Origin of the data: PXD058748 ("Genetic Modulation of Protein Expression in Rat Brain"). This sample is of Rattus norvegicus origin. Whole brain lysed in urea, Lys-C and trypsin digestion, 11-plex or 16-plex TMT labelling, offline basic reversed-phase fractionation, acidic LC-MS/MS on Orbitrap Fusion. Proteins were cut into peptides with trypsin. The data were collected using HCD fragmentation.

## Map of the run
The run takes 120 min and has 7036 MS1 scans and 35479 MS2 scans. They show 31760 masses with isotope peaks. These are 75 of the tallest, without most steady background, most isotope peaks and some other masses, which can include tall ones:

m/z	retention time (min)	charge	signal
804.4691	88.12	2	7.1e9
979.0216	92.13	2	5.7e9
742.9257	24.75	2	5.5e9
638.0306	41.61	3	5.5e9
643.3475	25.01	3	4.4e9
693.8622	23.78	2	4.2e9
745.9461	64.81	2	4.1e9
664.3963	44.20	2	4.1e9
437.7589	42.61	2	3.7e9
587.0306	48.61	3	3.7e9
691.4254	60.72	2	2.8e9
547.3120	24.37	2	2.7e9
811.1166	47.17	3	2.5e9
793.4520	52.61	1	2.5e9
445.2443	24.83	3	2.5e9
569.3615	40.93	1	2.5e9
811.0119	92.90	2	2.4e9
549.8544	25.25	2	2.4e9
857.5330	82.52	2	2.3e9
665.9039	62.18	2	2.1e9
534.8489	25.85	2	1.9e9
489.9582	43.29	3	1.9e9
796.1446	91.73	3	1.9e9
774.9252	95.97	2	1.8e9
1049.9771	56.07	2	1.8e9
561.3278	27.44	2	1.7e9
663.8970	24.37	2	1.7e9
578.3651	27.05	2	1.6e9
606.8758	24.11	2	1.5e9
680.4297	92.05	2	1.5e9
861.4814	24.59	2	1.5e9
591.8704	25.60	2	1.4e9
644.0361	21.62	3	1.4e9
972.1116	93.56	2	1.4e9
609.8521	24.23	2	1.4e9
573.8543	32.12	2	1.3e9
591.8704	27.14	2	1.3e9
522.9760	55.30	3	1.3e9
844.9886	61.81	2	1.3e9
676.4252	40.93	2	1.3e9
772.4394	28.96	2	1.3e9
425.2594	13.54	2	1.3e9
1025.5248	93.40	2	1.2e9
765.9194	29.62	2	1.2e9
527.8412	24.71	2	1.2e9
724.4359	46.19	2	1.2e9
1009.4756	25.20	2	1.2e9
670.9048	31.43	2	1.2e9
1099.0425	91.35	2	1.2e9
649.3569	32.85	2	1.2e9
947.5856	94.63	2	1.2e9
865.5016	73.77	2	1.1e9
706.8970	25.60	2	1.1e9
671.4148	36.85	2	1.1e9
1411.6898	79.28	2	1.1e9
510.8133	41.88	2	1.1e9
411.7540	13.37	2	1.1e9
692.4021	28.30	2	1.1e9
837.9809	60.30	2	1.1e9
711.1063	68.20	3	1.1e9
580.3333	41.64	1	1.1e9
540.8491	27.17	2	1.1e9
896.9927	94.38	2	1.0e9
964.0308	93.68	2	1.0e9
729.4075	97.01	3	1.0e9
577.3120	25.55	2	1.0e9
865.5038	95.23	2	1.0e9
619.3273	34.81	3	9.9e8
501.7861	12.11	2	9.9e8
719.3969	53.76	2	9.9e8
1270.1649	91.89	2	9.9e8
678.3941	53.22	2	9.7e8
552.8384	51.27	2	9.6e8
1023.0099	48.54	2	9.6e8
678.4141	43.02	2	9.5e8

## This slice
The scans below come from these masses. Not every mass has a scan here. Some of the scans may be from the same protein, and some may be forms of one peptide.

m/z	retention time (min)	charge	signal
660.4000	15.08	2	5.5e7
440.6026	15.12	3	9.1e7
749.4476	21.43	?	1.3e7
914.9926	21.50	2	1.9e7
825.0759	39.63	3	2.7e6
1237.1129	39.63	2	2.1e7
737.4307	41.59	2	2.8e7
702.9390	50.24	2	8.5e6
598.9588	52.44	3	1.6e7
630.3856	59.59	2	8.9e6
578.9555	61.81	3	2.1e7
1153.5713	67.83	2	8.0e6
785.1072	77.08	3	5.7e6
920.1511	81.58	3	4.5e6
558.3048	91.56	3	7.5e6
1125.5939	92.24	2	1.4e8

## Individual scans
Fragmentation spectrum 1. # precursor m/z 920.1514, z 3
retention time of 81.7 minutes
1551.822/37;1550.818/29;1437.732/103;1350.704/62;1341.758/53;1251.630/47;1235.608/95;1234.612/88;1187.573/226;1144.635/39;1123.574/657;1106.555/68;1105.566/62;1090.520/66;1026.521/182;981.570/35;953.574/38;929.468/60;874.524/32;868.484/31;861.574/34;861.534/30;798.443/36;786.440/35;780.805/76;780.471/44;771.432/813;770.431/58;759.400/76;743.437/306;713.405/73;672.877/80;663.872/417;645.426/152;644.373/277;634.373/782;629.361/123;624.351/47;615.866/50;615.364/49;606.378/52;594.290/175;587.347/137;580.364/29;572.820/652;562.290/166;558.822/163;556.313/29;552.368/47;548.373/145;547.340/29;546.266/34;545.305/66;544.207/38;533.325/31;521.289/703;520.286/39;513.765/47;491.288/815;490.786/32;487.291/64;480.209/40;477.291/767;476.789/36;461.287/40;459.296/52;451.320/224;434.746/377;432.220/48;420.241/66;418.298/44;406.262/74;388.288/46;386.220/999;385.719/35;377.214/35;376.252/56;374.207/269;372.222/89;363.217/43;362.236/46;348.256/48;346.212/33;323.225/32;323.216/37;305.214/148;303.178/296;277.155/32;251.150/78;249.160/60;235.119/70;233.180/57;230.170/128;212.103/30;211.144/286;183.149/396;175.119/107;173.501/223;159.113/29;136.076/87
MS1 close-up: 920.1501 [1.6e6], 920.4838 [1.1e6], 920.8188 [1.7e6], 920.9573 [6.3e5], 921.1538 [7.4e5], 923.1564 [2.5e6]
Interpretation: (+304.21)-TDLHPIYISVQPPSM(+15.99)DVLEQR [99%]
From: Guanylate kinase (Guk1, A6HEY0)
Marked peaks: 386.220 is b4++ | 491.288 is b6++ | 771.432 is b4 | 634.373 is b3 | 521.289 is b2 | 1123.574 is y10-CH4SO | 572.820 is b7++ | 663.872 is b9-H2O++ | 183.149 is internal PI-CO | 434.746 is b5++ | 743.437 is a4 | 303.178 is y2 | 211.144 is internal PI | 644.373 is y5 | 374.207 is internal PIY | 1187.573 is y10 | 1026.521 is y9-CH4SO | 594.290 is y10++ | 562.290 is y10-CH4SO++ | 305.214 is whole tag | 629.361 is b8++ | 175.119 is y1 | 1437.732 is y13-CH4SO | 136.076 is immonium Y | 672.877 is b9++ | 251.150 is internal LH | 759.400 is y6 | 406.262 is b1 | 713.405 is b10-H2O++ | 235.119 is internal HP | 1090.520 is y9 | 545.305 is y4 | 487.291 is internal PIYI | 1350.704 is y12-CH4SO | 929.468 is y8-CH4SO | 249.160 is internal IY-CO | 606.378 is a3 | 432.220 is y3 | 1251.630 is y11-CH4SO | 461.287 is internal LHPI | 1144.635 is b7 | 953.574 is a6 | 544.207 is internal PPSM(+15.99)D | 1551.822 is y14-CH4SO 13C | 377.214 is b4-H2O++ | 786.440 is b11++ | 981.570 is b6 | 277.155 is internal IY | 868.484 is b5 | 1550.818 is y14-CH4SO

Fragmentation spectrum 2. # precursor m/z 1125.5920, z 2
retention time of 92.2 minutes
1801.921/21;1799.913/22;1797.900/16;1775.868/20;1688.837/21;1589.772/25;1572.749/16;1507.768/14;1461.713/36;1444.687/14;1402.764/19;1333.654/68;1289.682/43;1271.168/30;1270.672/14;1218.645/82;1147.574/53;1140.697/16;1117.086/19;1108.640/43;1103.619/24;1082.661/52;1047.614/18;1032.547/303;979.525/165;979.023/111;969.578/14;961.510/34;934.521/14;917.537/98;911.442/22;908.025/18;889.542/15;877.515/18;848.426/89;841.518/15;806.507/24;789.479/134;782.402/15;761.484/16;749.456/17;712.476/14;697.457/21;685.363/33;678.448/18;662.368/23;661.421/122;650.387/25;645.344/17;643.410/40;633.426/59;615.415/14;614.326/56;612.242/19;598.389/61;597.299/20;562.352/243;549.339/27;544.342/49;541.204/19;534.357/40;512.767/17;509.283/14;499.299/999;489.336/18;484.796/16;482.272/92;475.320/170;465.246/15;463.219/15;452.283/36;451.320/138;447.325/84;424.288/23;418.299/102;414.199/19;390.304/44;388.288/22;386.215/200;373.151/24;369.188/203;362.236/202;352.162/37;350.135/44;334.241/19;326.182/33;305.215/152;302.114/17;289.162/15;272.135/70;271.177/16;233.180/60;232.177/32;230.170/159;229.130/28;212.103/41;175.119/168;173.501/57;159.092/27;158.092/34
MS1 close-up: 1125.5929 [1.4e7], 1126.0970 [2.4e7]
Interpretation: (+304.21)-GLSVQQWDAIYADLPNR [99%]
From: Phosphoacetylglucosamine mutase (Pgm3, A6I1U8)
Marked peaks: 499.299 is y4 | 1032.547 is y9 | 562.352 is b3 | 369.188 is y3-NH3 | 362.236 is b1 | 386.215 is y3 | 475.320 is b2 | 175.119 is y1 | 305.215 is whole tag | 789.479 is b5 | 661.421 is b4 | 917.537 is b6 | 482.272 is y4-NH3 | 848.426 is y7 | 447.325 is a2 | 1218.645 is b8 | 272.135 is y2-NH3 | 1333.654 is y11 | 633.426 is a4 | 614.326 is y5 | 1147.574 is y10 | 544.342 is b3-H2O | 350.135 is internal YAD | 1289.682 is b9 | 212.103 is internal PN | 643.410 is b4-H2O | 534.357 is a3 | 1461.713 is y12 | 158.092 is y1-NH3 | 961.510 is y8 | 685.363 is y6 | 159.092 is immonium W | 1589.772 is y13 | 1103.619 is b7 | 373.151 is internal WDA | 1688.837 is y14 | 1775.868 is y15 | 597.299 is y5-NH3 | 1117.086 is p-NH3++ | 1402.764 is b10 | 334.241 is a1 | 302.114 is internal WD | 761.484 is a5 | 1572.749 is y13-NH3 | 463.219 is internal DAIY | 889.542 is a6 | 289.162 is y2 | 1444.687 is y12-NH3

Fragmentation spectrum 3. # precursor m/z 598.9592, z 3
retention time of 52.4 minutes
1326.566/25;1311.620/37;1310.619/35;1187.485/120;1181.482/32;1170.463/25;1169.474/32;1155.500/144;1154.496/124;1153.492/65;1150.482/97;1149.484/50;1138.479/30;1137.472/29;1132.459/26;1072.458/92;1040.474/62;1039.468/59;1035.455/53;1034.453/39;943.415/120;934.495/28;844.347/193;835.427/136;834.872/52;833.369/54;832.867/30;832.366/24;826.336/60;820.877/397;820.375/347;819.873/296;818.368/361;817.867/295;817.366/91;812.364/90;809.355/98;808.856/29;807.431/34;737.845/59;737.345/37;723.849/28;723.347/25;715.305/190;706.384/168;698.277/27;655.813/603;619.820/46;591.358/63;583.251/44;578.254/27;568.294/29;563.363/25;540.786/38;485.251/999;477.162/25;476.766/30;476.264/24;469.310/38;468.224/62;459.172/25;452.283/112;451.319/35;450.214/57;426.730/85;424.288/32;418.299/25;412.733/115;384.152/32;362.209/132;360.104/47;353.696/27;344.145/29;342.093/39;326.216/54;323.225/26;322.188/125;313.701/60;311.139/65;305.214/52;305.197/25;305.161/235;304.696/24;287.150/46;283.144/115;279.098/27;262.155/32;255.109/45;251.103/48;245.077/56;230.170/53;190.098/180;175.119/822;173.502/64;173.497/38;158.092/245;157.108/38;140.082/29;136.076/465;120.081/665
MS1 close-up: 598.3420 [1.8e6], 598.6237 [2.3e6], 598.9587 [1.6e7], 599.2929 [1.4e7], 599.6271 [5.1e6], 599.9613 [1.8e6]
Interpretation: (+304.21)-FRDEVEDDYFR [99%]
From: Sparc/osteonectin, cwcv and kazal like domains proteoglycan 1 (Spock1, A0A8I6ATZ8)
Marked peaks: 485.251 is y3 | 175.119 is y1 | 120.081 is immonium F | 655.813 is b8++ | 136.076 is immonium Y | 158.092 is y1-NH3 | 305.161 is y2-NH3 | 844.347 is y6 | 715.305 is y5 | 706.384 is b3-NH3 | 835.427 is b4-NH3 | 362.209 is b3++ | 322.188 is y2 | 943.415 is y7 | 1187.485 is y9 | 283.144 is internal YF-CO | 452.283 is b1 | 1072.458 is y8 | 426.730 is b4++ | 311.139 is internal YF | 591.358 is b2-NH3 | 468.224 is y3-NH3 | 826.336 is y6-H2O | 737.845 is b9++ 13C | 245.077 is internal DE | 305.214 is whole tag | 251.103 is internal DY-CO | 360.104 is internal EDD | 583.251 is y4-NH3 | 342.093 is internal EDD-H2O | 157.108 is y1-H2O | 540.786 is b6++ | 1311.620 is b8 13C | 737.345 is b9++ | 1310.619 is b8 | 1169.474 is y9-H2O | 424.288 is a1 | 344.145 is internal DEV | 934.495 is b5-NH3 | 279.098 is internal DY | 698.277 is y5-NH3 | 353.696 is b3-NH3++ | 459.172 is internal VEDD | 1170.463 is y9-NH3 | 1326.566 is y10-NH3 | 304.696 is b2++ | 476.264 is b5++

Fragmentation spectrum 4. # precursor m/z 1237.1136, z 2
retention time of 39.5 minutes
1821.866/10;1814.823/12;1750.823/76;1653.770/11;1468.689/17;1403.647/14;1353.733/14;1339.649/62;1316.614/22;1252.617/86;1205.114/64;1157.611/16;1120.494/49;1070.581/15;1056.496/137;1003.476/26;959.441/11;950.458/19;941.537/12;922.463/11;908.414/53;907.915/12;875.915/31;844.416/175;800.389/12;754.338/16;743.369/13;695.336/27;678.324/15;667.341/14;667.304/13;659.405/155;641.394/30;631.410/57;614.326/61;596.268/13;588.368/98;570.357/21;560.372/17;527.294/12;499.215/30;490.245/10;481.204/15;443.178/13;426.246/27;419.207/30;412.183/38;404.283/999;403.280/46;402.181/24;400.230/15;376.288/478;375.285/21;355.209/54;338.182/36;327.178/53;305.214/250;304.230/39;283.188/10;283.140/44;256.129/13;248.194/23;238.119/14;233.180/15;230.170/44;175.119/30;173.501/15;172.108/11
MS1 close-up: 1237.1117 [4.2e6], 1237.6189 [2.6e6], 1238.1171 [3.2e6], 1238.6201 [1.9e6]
Interpretation: (+304.21)-VPSAPGQESPVPDTESTAPM(+15.99)R [99%]
From: Microtubule-associated protein 1A (Map1a, P34926)
Marked peaks: 404.283 is b1 | 376.288 is a1 | 305.214 is whole tag | 844.416 is y8-CH4SO | 659.405 is b4 | 1056.496 is y10-CH4SO | 588.368 is b3 | 1252.617 is y12-CH4SO | 1750.823 is y17-CH4SO | 1205.114 is p-CH4SO++ | 1339.649 is y13-CH4SO | 614.326 is y6-CH4SO | 631.410 is a4 | 355.209 is y3-CH4SO | 908.414 is y8 | 1120.494 is y10 | 283.140 is internal PGQ | 412.183 is internal PGQE | 875.915 is y17-CH4SO++ | 499.215 is internal PGQES | 175.119 is y1 | 419.207 is y3 | 641.394 is b4-H2O | 426.246 is y4-CH4SO | 402.181 is y3-NH3 | 1316.614 is y12 | 570.357 is b3-H2O | 560.372 is a3 | 1468.689 is y14-CH4SO | 1157.611 is b9 | 678.324 is y6 | 1070.581 is b8 | 238.119 is internal PSA-H2O | 1403.647 is y13 | 1353.733 is b11 | 443.178 is internal PDTE | 256.129 is internal PSA | 596.268 is internal PGQESP | 743.369 is y7-CH4SO | 907.915 is y17++ | 527.294 is y5-CH4SO | 1814.823 is y17 | 941.537 is b7 | 959.441 is y9-CH4SO | 1653.770 is y16-CH4SO | 490.245 is y4 | 1821.866 is y18-CH4SO

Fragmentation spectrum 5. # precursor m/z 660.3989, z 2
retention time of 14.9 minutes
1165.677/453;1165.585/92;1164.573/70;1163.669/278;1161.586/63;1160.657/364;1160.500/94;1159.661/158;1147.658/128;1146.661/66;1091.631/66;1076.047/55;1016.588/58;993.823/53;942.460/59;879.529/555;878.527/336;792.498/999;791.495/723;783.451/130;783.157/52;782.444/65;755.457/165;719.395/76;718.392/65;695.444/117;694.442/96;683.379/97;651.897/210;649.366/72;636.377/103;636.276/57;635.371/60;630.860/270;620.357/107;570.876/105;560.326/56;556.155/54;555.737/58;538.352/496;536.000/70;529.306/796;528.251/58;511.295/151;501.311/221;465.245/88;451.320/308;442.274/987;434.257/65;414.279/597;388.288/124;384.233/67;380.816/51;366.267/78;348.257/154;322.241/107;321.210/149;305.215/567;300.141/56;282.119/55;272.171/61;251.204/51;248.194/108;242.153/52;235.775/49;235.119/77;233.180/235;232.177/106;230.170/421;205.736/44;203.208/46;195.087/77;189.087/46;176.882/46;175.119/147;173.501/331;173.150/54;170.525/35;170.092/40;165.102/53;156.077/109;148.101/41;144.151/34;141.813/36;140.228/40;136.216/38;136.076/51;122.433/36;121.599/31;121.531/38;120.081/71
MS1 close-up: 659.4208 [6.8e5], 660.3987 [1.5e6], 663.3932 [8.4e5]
Interpretation: (+304.21)-HSPGVSK(+304.21) [98%]
From: Microtubule-associated protein 1A (Map1a, P34926)
Marked peaks: 442.274 is b1 | 529.306 is b2 | 791.495 is y5 | 414.279 is a1 | 305.215 is whole tag | 538.352 is y2 | 878.527 is y6 | 451.320 is y1 | 501.311 is a2 | 511.295 is b2-H2O | 683.379 is b4 | 694.442 is y4 | 782.444 is b5

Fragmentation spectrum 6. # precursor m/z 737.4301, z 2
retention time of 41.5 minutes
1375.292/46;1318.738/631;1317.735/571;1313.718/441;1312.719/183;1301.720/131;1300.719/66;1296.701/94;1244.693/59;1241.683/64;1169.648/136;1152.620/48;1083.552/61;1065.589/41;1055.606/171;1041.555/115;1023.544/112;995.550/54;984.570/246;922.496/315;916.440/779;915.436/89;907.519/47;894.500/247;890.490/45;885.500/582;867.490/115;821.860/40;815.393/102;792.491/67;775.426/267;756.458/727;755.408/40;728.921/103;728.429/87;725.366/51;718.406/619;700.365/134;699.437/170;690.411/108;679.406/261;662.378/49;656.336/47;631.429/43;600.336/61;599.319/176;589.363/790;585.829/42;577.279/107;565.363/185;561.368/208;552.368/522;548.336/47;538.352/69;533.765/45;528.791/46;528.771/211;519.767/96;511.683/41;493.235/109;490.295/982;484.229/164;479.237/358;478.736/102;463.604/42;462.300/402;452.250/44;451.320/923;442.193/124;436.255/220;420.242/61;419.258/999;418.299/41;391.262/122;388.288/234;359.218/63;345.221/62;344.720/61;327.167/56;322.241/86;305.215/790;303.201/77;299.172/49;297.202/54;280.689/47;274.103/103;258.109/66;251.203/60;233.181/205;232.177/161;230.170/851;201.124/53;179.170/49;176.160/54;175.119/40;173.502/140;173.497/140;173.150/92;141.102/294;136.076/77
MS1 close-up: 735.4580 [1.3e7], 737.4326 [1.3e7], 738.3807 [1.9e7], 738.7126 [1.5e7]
Interpretation: (+304.21)-NAVEGFTK(+304.21) [99%]
From: von Willebrand factor A domain-containing protein 5A (Vwa5al1, D4A1U8)
Marked peaks: 419.258 is b1 | 490.295 is b2 | 451.320 is y1 | 305.215 is whole tag | 589.363 is b3 | 756.458 is y4 | 718.406 is b4 | 885.500 is y5 | 552.368 is y2 | 462.300 is a2 | 922.496 is b6 | 775.426 is b5 | 894.500 is a6 | 984.570 is y6 | 561.368 is a3 | 1055.606 is y7 | 699.437 is y3 | 391.262 is a1 | 867.490 is y5-H2O | 1023.544 is b7 | 690.411 is a4 | 728.921 is p-NH3++ | 728.429 is p-H2O++ | 995.550 is a7

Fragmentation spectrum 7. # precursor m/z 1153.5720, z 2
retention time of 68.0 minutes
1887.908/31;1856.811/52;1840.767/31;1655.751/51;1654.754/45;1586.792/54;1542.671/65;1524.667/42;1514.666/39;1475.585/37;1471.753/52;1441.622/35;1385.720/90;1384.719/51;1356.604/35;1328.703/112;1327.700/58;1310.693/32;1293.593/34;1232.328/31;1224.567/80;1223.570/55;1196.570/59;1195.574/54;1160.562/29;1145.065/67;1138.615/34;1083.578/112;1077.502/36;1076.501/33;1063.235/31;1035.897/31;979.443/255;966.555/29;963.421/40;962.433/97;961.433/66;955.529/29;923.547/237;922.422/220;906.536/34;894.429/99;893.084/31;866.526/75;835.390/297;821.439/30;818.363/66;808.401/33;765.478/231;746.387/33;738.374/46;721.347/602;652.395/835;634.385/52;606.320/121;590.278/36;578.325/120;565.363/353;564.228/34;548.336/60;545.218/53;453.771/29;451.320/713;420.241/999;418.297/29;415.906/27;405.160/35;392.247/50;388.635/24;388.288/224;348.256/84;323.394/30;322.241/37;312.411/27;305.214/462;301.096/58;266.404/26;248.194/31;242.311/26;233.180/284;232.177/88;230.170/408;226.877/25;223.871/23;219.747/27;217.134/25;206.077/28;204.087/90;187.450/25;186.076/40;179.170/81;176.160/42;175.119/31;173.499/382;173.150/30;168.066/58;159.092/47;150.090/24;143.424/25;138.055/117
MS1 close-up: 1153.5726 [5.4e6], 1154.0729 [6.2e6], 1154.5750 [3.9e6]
Interpretation: (+304.21)-DWDNSGPFC(+57.02)GTISNK(+304.21) [99%]
From: Protein associated with LIN7 2, MAGUK p55 family member (Pals2, A0A0G2K4N7)
Marked peaks: 420.241 is b1 | 652.395 is y3 | 451.320 is y1 | 721.347 is b3 | 305.214 is whole tag | 565.363 is y2 | 835.390 is b4 | 979.443 is b6 | 923.547 is y6 | 765.478 is y4 | 922.422 is b5 | 606.320 is b2 | 578.325 is a2 | 1083.578 is y7 | 894.429 is a5 | 1224.567 is b8 13C | 866.526 is y5 | 1145.065 is p-NH3++ | 818.363 is b4-NH3 | 961.433 is b6-H2O | 548.336 is y2-NH3 | 1196.570 is a8 13C | 1327.700 is y9 | 1223.570 is b8 | 1195.574 is a8 | 634.385 is y3-H2O | 1471.753 is y11 | 1655.751 is b12 13C | 1384.719 is y10 | 392.247 is a1 | 159.092 is immonium W | 1654.754 is b12 | 1077.502 is b7 13C | 405.160 is internal PFC(+57.02) | 1076.501 is b7

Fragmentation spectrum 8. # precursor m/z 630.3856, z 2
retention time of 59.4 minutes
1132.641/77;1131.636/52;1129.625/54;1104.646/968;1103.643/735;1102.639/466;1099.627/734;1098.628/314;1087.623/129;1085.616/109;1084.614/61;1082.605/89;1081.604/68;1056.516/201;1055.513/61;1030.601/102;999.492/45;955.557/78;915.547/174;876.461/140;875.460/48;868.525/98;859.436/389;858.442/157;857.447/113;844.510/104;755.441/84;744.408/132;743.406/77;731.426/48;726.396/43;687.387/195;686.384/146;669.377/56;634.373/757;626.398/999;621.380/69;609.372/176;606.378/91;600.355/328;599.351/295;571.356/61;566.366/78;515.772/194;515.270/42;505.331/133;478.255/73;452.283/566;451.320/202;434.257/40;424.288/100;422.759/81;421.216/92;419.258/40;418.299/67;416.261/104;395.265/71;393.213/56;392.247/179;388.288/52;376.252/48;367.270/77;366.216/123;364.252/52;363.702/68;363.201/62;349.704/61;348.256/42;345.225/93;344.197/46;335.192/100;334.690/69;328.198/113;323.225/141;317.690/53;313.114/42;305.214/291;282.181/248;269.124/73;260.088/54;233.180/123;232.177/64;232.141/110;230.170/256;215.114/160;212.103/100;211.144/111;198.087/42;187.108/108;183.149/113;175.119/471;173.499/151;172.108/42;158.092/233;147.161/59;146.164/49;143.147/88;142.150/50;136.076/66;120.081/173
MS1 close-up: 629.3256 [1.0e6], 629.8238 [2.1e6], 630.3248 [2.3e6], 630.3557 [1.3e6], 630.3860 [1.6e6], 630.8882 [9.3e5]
Interpretation: (+304.21)-SLEPLALGR [99%]
From: Heparan sulfate proteoglycan 2 (Hspg2, F1LTJ5)
Marked peaks: 626.398 is y6 | 634.373 is b3 | 175.119 is y1 | 305.214 is whole tag | 282.181 is internal PLA | 158.092 is y1-NH3 | 392.247 is b1 | 609.372 is y6-NH3 | 915.547 is b6 | 215.114 is y2-NH3 | 505.331 is b2 | 328.198 is y3-NH3 | 232.141 is y2 | 416.261 is y4 | 844.510 is b5 | 868.525 is y8 | 345.225 is y3 | 606.378 is a3 | 755.441 is y7 | 395.265 is internal PLAL | 621.380 is p-H2O++ | 364.252 is a1 | 731.426 is b4

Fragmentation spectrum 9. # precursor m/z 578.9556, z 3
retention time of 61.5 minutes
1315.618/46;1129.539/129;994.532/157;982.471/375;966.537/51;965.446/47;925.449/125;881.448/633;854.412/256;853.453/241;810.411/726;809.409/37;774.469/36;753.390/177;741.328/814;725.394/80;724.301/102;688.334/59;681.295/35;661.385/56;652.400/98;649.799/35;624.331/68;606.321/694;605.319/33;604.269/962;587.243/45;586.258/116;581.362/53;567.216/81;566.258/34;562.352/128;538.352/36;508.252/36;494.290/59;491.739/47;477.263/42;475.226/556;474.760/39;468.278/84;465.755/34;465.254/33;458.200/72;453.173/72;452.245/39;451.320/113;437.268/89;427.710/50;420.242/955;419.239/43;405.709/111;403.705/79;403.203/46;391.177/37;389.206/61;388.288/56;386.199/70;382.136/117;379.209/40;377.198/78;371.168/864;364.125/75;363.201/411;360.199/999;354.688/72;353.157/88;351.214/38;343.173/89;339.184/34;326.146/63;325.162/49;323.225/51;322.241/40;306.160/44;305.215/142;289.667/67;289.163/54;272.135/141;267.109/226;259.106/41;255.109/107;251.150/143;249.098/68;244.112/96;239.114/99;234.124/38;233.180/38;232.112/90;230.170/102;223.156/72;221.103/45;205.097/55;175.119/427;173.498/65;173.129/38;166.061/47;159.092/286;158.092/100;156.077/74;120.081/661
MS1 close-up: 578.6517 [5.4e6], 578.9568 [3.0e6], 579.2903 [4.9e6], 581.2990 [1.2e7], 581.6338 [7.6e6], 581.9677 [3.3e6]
Interpretation: (+304.21)-DWFGALHEDANR [99%]
From: Sparc/osteonectin, cwcv and kazal like domains proteoglycan 1 (Spock1, A0A8I6ATZ8)
Marked peaks: 360.199 is y3 | 604.269 is y5 | 420.242 is b1 | 371.168 is y6++ | 741.328 is y6 | 810.411 is b4 | 606.321 is b2 | 120.081 is immonium F | 881.448 is b5 | 475.226 is y4 | 175.119 is y1 | 982.471 is y9 | 159.092 is immonium W | 854.412 is y7 | 853.453 is a5 | 267.109 is internal HE | 753.390 is b3 | 994.532 is b6 | 251.150 is internal LH | 305.215 is whole tag | 272.135 is y2-NH3 | 1129.539 is y10 | 925.449 is y8 | 382.136 is internal HED | 586.258 is y5-H2O | 724.301 is y6-NH3 | 158.092 is y1-NH3 | 239.114 is internal HE-CO | 343.173 is y3-NH3 | 725.394 is a3 | 364.125 is internal HED-H2O | 223.156 is internal LH-CO | 453.173 is internal HEDA | 458.200 is y4-NH3 | 249.098 is internal HE-H2O | 688.334 is b9++ | 205.097 is internal FG | 289.163 is y2 | 966.537 is a6 | 427.710 is y7++ | 965.446 is y9-NH3 | 491.739 is y9++ | 1315.618 is y11 | 587.243 is y5-NH3 | 379.209 is internal GALH | 391.177 is internal WFG | 649.799 is y11-NH3++

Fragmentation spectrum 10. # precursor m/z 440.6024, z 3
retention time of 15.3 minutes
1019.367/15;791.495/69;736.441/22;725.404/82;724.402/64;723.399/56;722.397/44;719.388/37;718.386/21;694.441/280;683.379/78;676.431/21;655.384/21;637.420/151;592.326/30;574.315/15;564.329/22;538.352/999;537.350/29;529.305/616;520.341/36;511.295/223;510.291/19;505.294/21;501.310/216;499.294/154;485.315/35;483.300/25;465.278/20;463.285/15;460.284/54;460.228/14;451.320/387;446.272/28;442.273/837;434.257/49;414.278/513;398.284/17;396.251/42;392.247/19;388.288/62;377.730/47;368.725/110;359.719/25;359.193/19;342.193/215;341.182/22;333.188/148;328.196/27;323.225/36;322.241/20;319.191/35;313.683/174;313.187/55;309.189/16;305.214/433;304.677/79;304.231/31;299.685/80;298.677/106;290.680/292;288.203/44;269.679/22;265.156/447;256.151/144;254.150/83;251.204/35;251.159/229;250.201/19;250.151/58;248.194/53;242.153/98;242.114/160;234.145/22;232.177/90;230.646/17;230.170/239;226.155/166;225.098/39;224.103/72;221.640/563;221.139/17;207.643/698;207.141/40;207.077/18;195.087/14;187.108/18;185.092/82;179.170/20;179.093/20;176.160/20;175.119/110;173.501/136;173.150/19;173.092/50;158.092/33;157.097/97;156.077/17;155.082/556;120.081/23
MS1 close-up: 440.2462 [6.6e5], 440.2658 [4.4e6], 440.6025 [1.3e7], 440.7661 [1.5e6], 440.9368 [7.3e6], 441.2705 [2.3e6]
Same neutral mass as scan 5, at another charge and at about the same time. The peaks in common include that scan's b1, b2, b4, y1, y2, y4 and y5.
Interpretation: (+304.21)-HSPGVSK(+304.21) [99%]
From: Microtubule-associated protein 1A (Map1a, P34926)
Marked peaks: 538.352 is y2 | 442.273 is b1 | 529.305 is b2 | 221.640 is b1++ | 155.082 is internal PG | 414.278 is a1 | 265.156 is b2++ | 305.214 is whole tag | 451.320 is y1 | 694.441 is y4 | 511.295 is b2-H2O | 501.310 is a2 | 342.193 is b4++ | 313.683 is b3++ | 242.114 is internal SPG | 637.420 is y3 | 333.188 is b4-H2O++ | 256.151 is b2-H2O++ | 157.097 is internal GV | 254.150 is internal PGV | 185.092 is internal SP | 304.677 is b3-H2O++ | 683.379 is b4 | 224.103 is internal SPG-H2O | 791.495 is y5 | 396.251 is y5++ | 520.341 is y2-H2O | 269.679 is y2++ | 341.182 is internal SPGV | 655.384 is a4 | 676.431 is y4-H2O | 187.108 is internal VS

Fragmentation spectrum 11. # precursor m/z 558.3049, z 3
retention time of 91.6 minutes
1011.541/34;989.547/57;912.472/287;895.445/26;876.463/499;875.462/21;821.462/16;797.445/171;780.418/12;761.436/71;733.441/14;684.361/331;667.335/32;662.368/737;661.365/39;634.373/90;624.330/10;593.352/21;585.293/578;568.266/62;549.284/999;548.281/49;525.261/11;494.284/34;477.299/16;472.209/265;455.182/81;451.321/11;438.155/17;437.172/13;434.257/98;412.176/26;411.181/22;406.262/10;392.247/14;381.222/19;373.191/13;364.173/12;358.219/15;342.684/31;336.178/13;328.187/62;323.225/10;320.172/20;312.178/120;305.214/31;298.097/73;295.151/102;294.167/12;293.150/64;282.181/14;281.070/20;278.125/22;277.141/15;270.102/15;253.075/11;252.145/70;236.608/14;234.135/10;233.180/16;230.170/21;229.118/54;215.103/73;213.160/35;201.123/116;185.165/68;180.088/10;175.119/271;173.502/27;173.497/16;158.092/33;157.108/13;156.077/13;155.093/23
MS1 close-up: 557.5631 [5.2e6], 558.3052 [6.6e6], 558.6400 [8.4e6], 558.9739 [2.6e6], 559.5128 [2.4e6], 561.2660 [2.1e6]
Interpretation: (+304.21)-EDLVDLVLC(+57.02)HR [99%]
From: E3 ubiquitin-protein ligase RNF34 (Rnf34, Q6AYH3)
Marked peaks: 549.284 is b2 | 662.368 is b3 | 585.293 is y4 | 876.463 is b5 | 684.361 is y5 | 912.472 is y7 | 175.119 is y1 | 472.209 is y3 | 797.445 is y6 | 312.178 is y2 | 201.123 is internal DL-CO | 295.151 is y2-NH3 | 434.257 is b1 | 634.373 is a3 | 455.182 is y3-NH3 | 215.103 is internal VD | 298.097 is internal C(+57.02)H | 761.436 is b4 | 185.165 is internal LV-CO | 293.150 is y4++ | 328.187 is internal DLV | 568.266 is y4-NH3 | 989.547 is b6 | 229.118 is internal DL | 213.160 is internal LV | 1011.541 is y8 | 158.092 is y1-NH3 | 667.335 is y5-NH3 | 305.214 is whole tag | 342.684 is y5++ | 895.445 is y7-NH3 | 411.181 is internal LC(+57.02)H | 270.102 is internal C(+57.02)H-CO | 236.608 is y3++ | 733.441 is a4 | 157.108 is y1-H2O | 373.191 is internal VLC(+57.02) | 780.418 is y6-NH3 | 294.167 is y2-H2O | 406.262 is a1

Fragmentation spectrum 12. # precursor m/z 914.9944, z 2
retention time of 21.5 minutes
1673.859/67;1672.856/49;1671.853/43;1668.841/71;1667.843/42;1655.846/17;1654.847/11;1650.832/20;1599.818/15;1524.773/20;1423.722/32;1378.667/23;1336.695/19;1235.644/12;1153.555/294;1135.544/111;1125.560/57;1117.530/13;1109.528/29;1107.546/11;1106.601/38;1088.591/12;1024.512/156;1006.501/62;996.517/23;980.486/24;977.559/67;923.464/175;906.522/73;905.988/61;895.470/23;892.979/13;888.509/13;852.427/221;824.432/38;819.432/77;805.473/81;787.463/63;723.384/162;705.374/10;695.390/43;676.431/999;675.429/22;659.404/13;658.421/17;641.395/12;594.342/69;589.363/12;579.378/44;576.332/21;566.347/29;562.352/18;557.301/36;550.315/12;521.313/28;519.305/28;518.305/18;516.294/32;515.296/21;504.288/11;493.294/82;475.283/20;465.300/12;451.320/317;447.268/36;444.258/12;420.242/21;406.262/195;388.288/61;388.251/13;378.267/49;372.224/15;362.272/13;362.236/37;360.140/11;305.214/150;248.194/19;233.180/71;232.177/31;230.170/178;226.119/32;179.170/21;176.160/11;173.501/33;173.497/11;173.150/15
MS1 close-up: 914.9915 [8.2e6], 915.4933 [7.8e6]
Interpretation: (+304.21)-TSTEEATEPQK(+304.21) [99%]
From: Microtubule-associated protein 1A (Map1a, P34926)
Marked peaks: 676.431 is y3 | 451.320 is y1 | 1153.555 is b8 | 852.427 is b5 | 406.262 is b1 | 923.464 is b6 | 723.384 is b4 | 1024.512 is b7 | 305.214 is whole tag | 1135.544 is b8-H2O | 493.294 is b2 | 805.473 is y4 | 906.522 is y5 | 594.342 is b3 | 977.559 is y6 | 787.463 is y4-H2O | 1006.501 is b7-H2O | 905.988 is p-H2O++ | 1125.560 is a8 | 378.267 is a1 | 579.378 is y2 | 695.390 is a4 | 824.432 is a5 | 1106.601 is y7 | 1423.722 is y10 | 226.119 is internal PQ | 566.347 is a3 | 996.517 is a7 | 895.470 is a6 | 1378.667 is b10 | 576.332 is b3-H2O | 475.283 is b2-H2O | 1336.695 is y9 | 562.352 is y2-NH3 | 658.421 is y3-H2O | 888.509 is y5-H2O | 659.404 is y3-NH3 | 1088.591 is y7-H2O | 1235.644 is y8 | 465.300 is a2 | 360.140 is internal TEE | 705.374 is b4-H2O

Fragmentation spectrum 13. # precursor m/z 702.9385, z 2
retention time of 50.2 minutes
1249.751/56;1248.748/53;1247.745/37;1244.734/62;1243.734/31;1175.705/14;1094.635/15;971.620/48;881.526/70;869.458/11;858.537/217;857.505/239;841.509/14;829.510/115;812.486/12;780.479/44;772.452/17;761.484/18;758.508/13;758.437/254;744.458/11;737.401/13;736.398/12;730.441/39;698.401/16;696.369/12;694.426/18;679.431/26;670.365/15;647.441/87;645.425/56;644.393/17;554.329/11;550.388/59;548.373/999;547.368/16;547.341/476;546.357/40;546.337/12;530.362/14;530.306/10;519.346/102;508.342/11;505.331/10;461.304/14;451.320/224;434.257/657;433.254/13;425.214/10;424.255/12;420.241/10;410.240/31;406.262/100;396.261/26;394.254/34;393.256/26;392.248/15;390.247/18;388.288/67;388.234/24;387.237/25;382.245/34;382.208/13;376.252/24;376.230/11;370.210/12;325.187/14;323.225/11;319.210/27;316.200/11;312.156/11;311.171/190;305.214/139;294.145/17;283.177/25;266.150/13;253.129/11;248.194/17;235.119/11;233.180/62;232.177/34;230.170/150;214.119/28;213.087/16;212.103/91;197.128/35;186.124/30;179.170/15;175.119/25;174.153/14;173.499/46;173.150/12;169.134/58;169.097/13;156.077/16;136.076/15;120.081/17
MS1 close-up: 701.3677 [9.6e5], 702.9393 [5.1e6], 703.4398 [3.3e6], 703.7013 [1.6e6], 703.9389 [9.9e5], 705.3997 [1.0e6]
Interpretation: (+304.21)-ELPNVPK(+304.21) [99%]
From: A-kinase anchoring protein 9 (Akap9, A0A0G2K548)
Marked peaks: 548.373 is y2 | 434.257 is b1 | 547.341 is b2 | 758.437 is b4 | 857.505 is b5 | 451.320 is y1 | 858.537 is y5 | 311.171 is internal PNV | 305.214 is whole tag | 829.510 is a5 | 519.346 is a2 | 406.262 is a1 | 212.103 is internal PN | 647.441 is y3 | 169.134 is internal VP-CO | 971.620 is y6 | 730.441 is a4 | 197.128 is internal VP | 186.124 is internal NV-CO | 214.119 is internal NV | 761.484 is y4 | 694.426 is p-NH3++ | 644.393 is b3 | 841.509 is y5-NH3 | 325.187 is internal LPN | 530.362 is y2-H2O | 424.255 is internal LPNV | 744.458 is y4-NH3

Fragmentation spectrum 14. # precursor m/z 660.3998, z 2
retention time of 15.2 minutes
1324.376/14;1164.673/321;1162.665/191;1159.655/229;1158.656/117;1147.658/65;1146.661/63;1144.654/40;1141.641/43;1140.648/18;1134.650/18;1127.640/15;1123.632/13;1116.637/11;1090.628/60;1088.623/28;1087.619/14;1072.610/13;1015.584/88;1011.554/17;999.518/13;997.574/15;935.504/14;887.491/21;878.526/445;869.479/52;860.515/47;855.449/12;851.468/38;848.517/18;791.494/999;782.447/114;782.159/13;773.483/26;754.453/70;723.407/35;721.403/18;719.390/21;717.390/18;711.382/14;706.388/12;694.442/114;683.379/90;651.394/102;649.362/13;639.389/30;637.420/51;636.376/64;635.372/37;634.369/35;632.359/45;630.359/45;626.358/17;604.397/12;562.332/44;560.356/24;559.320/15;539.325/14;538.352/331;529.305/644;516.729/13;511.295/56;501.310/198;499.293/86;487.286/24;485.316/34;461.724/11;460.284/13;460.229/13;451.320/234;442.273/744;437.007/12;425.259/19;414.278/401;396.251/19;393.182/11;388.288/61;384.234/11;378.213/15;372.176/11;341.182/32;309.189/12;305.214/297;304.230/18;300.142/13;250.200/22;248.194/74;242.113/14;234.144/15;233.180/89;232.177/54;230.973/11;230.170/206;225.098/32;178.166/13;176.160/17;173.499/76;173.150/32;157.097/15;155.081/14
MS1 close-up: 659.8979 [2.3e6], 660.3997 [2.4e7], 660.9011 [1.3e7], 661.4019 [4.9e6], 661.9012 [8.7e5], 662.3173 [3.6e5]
The same neutral mass as scan 10, in a different charge state and at about the same time. The peaks in common include that scan's b2, b4, y1, y2, y3, y4, y5 and y5++.
Interpretation: (+304.21)-HSPGVSK(+304.21) [99%]
From: Microtubule-associated protein 1A (Map1a, P34926)
Marked peaks: 791.494 is y5 | 442.273 is b1 | 529.305 is b2 | 878.526 is y6 | 414.278 is a1 | 538.352 is y2 | 305.214 is whole tag | 451.320 is y1 | 501.310 is a2 | 782.447 is b5 | 694.442 is y4 | 651.394 is p-H2O++ | 683.379 is b4 | 754.453 is a5 | 511.295 is b2-H2O | 869.479 is b6 | 637.420 is y3 | 860.515 is y6-H2O | 851.468 is b6-H2O | 341.182 is internal SPGV | 773.483 is y5-H2O | 396.251 is y5++ | 626.358 is b3 | 157.097 is internal GV | 155.081 is internal PG | 242.113 is internal SPG

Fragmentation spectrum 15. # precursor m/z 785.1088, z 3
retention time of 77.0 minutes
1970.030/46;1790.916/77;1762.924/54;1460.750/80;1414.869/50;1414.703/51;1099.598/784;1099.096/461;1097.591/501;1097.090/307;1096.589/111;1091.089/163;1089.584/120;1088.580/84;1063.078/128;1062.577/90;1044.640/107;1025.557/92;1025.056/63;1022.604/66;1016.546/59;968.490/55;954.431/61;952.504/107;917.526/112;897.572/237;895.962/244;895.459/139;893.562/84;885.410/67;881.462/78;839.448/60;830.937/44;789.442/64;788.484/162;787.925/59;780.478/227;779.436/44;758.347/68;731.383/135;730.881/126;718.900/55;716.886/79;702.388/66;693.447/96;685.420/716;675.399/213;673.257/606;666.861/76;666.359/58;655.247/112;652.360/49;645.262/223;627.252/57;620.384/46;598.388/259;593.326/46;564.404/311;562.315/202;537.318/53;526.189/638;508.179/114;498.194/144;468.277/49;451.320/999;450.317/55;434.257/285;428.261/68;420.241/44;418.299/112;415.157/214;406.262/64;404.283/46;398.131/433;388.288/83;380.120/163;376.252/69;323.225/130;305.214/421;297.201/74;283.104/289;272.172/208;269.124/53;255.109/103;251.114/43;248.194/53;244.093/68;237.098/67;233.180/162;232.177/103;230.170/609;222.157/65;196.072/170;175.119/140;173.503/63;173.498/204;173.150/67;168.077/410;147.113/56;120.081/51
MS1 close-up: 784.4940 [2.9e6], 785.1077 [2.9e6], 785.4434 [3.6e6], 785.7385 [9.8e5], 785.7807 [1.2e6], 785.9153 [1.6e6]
Interpretation: (+304.21)-EQLLEREEEISELK(+304.21) [99%]
From: PTPRF interacting protein alpha 4 (Ppfia4, A0A8I5ZQL8)
Marked peaks: 451.320 is y1 | 305.214 is whole tag | 564.404 is y2 | 434.257 is b1 | 895.962 is b12++ 13C | 780.478 is y4 | 675.399 is b3 | 562.315 is b2 | 788.484 is b4 | 895.459 is b12++ | 731.383 is b9++ 13C | 730.881 is b9++ | 917.526 is b5 | 693.447 is y3 | 893.562 is y5 | 1460.750 is b9 | 666.861 is b8++ 13C | 1022.604 is y6 | 406.262 is a1 | 666.359 is b8++ | 718.900 is y9++ | 537.318 is b6++ | 593.326 is b7-NH3++ | 830.937 is b11++ | 779.436 is p-NH3+++

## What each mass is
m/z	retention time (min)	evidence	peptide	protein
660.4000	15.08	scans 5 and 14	(+304.21)-HSPGVSK(+304.21)	Map1a
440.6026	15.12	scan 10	(+304.21)-HSPGVSK(+304.21)	Map1a
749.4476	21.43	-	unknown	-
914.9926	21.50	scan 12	(+304.21)-TSTEEATEPQK(+304.21)	Map1a
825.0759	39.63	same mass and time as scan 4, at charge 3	(+304.21)-VPSAPGQESPVPDTESTAPM(+15.99)R	Map1a
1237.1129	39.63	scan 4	(+304.21)-VPSAPGQESPVPDTESTAPM(+15.99)R	Map1a
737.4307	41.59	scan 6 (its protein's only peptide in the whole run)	(+304.21)-NAVEGFTK(+304.21)	Vwa5al1 (rests on one peptide)
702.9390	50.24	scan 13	(+304.21)-ELPNVPK(+304.21)	Akap9
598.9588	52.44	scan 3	(+304.21)-FRDEVEDDYFR	Spock1
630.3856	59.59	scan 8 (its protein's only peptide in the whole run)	(+304.21)-SLEPLALGR	Hspg2 (rests on one peptide)
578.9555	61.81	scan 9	(+304.21)-DWFGALHEDANR	Spock1
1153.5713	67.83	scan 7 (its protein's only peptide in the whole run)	(+304.21)-DWDNSGPFC(+57.02)GTISNK(+304.21)	Pals2 (rests on one peptide)
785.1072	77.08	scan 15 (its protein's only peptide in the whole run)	(+304.21)-EQLLEREEEISELK(+304.21)	Ppfia4 (rests on one peptide)
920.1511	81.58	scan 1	(+304.21)-TDLHPIYISVQPPSM(+15.99)DVLEQR	Guk1
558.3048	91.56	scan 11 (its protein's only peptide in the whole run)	(+304.21)-EDLVDLVLC(+57.02)HR	Rnf34 (rests on one peptide)
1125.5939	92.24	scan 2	(+304.21)-GLSVQQWDAIYADLPNR	Pgm3

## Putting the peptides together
- Scans 3 and 9: 2 peptides of Sparc/osteonectin, cwcv and kazal like domains proteoglycan 1 (Spock1, A0A8I6ATZ8). These scans cover residues 60-70 and 217-228 of its 368 residues.
- Scans 4, 5, 10, 12 and 14: 3 peptides of Microtubule-associated protein 1A (Map1a, P34926). These scans cover residues 1028-1034, 1112-1122 and 1776-1796 of its 2774 residues.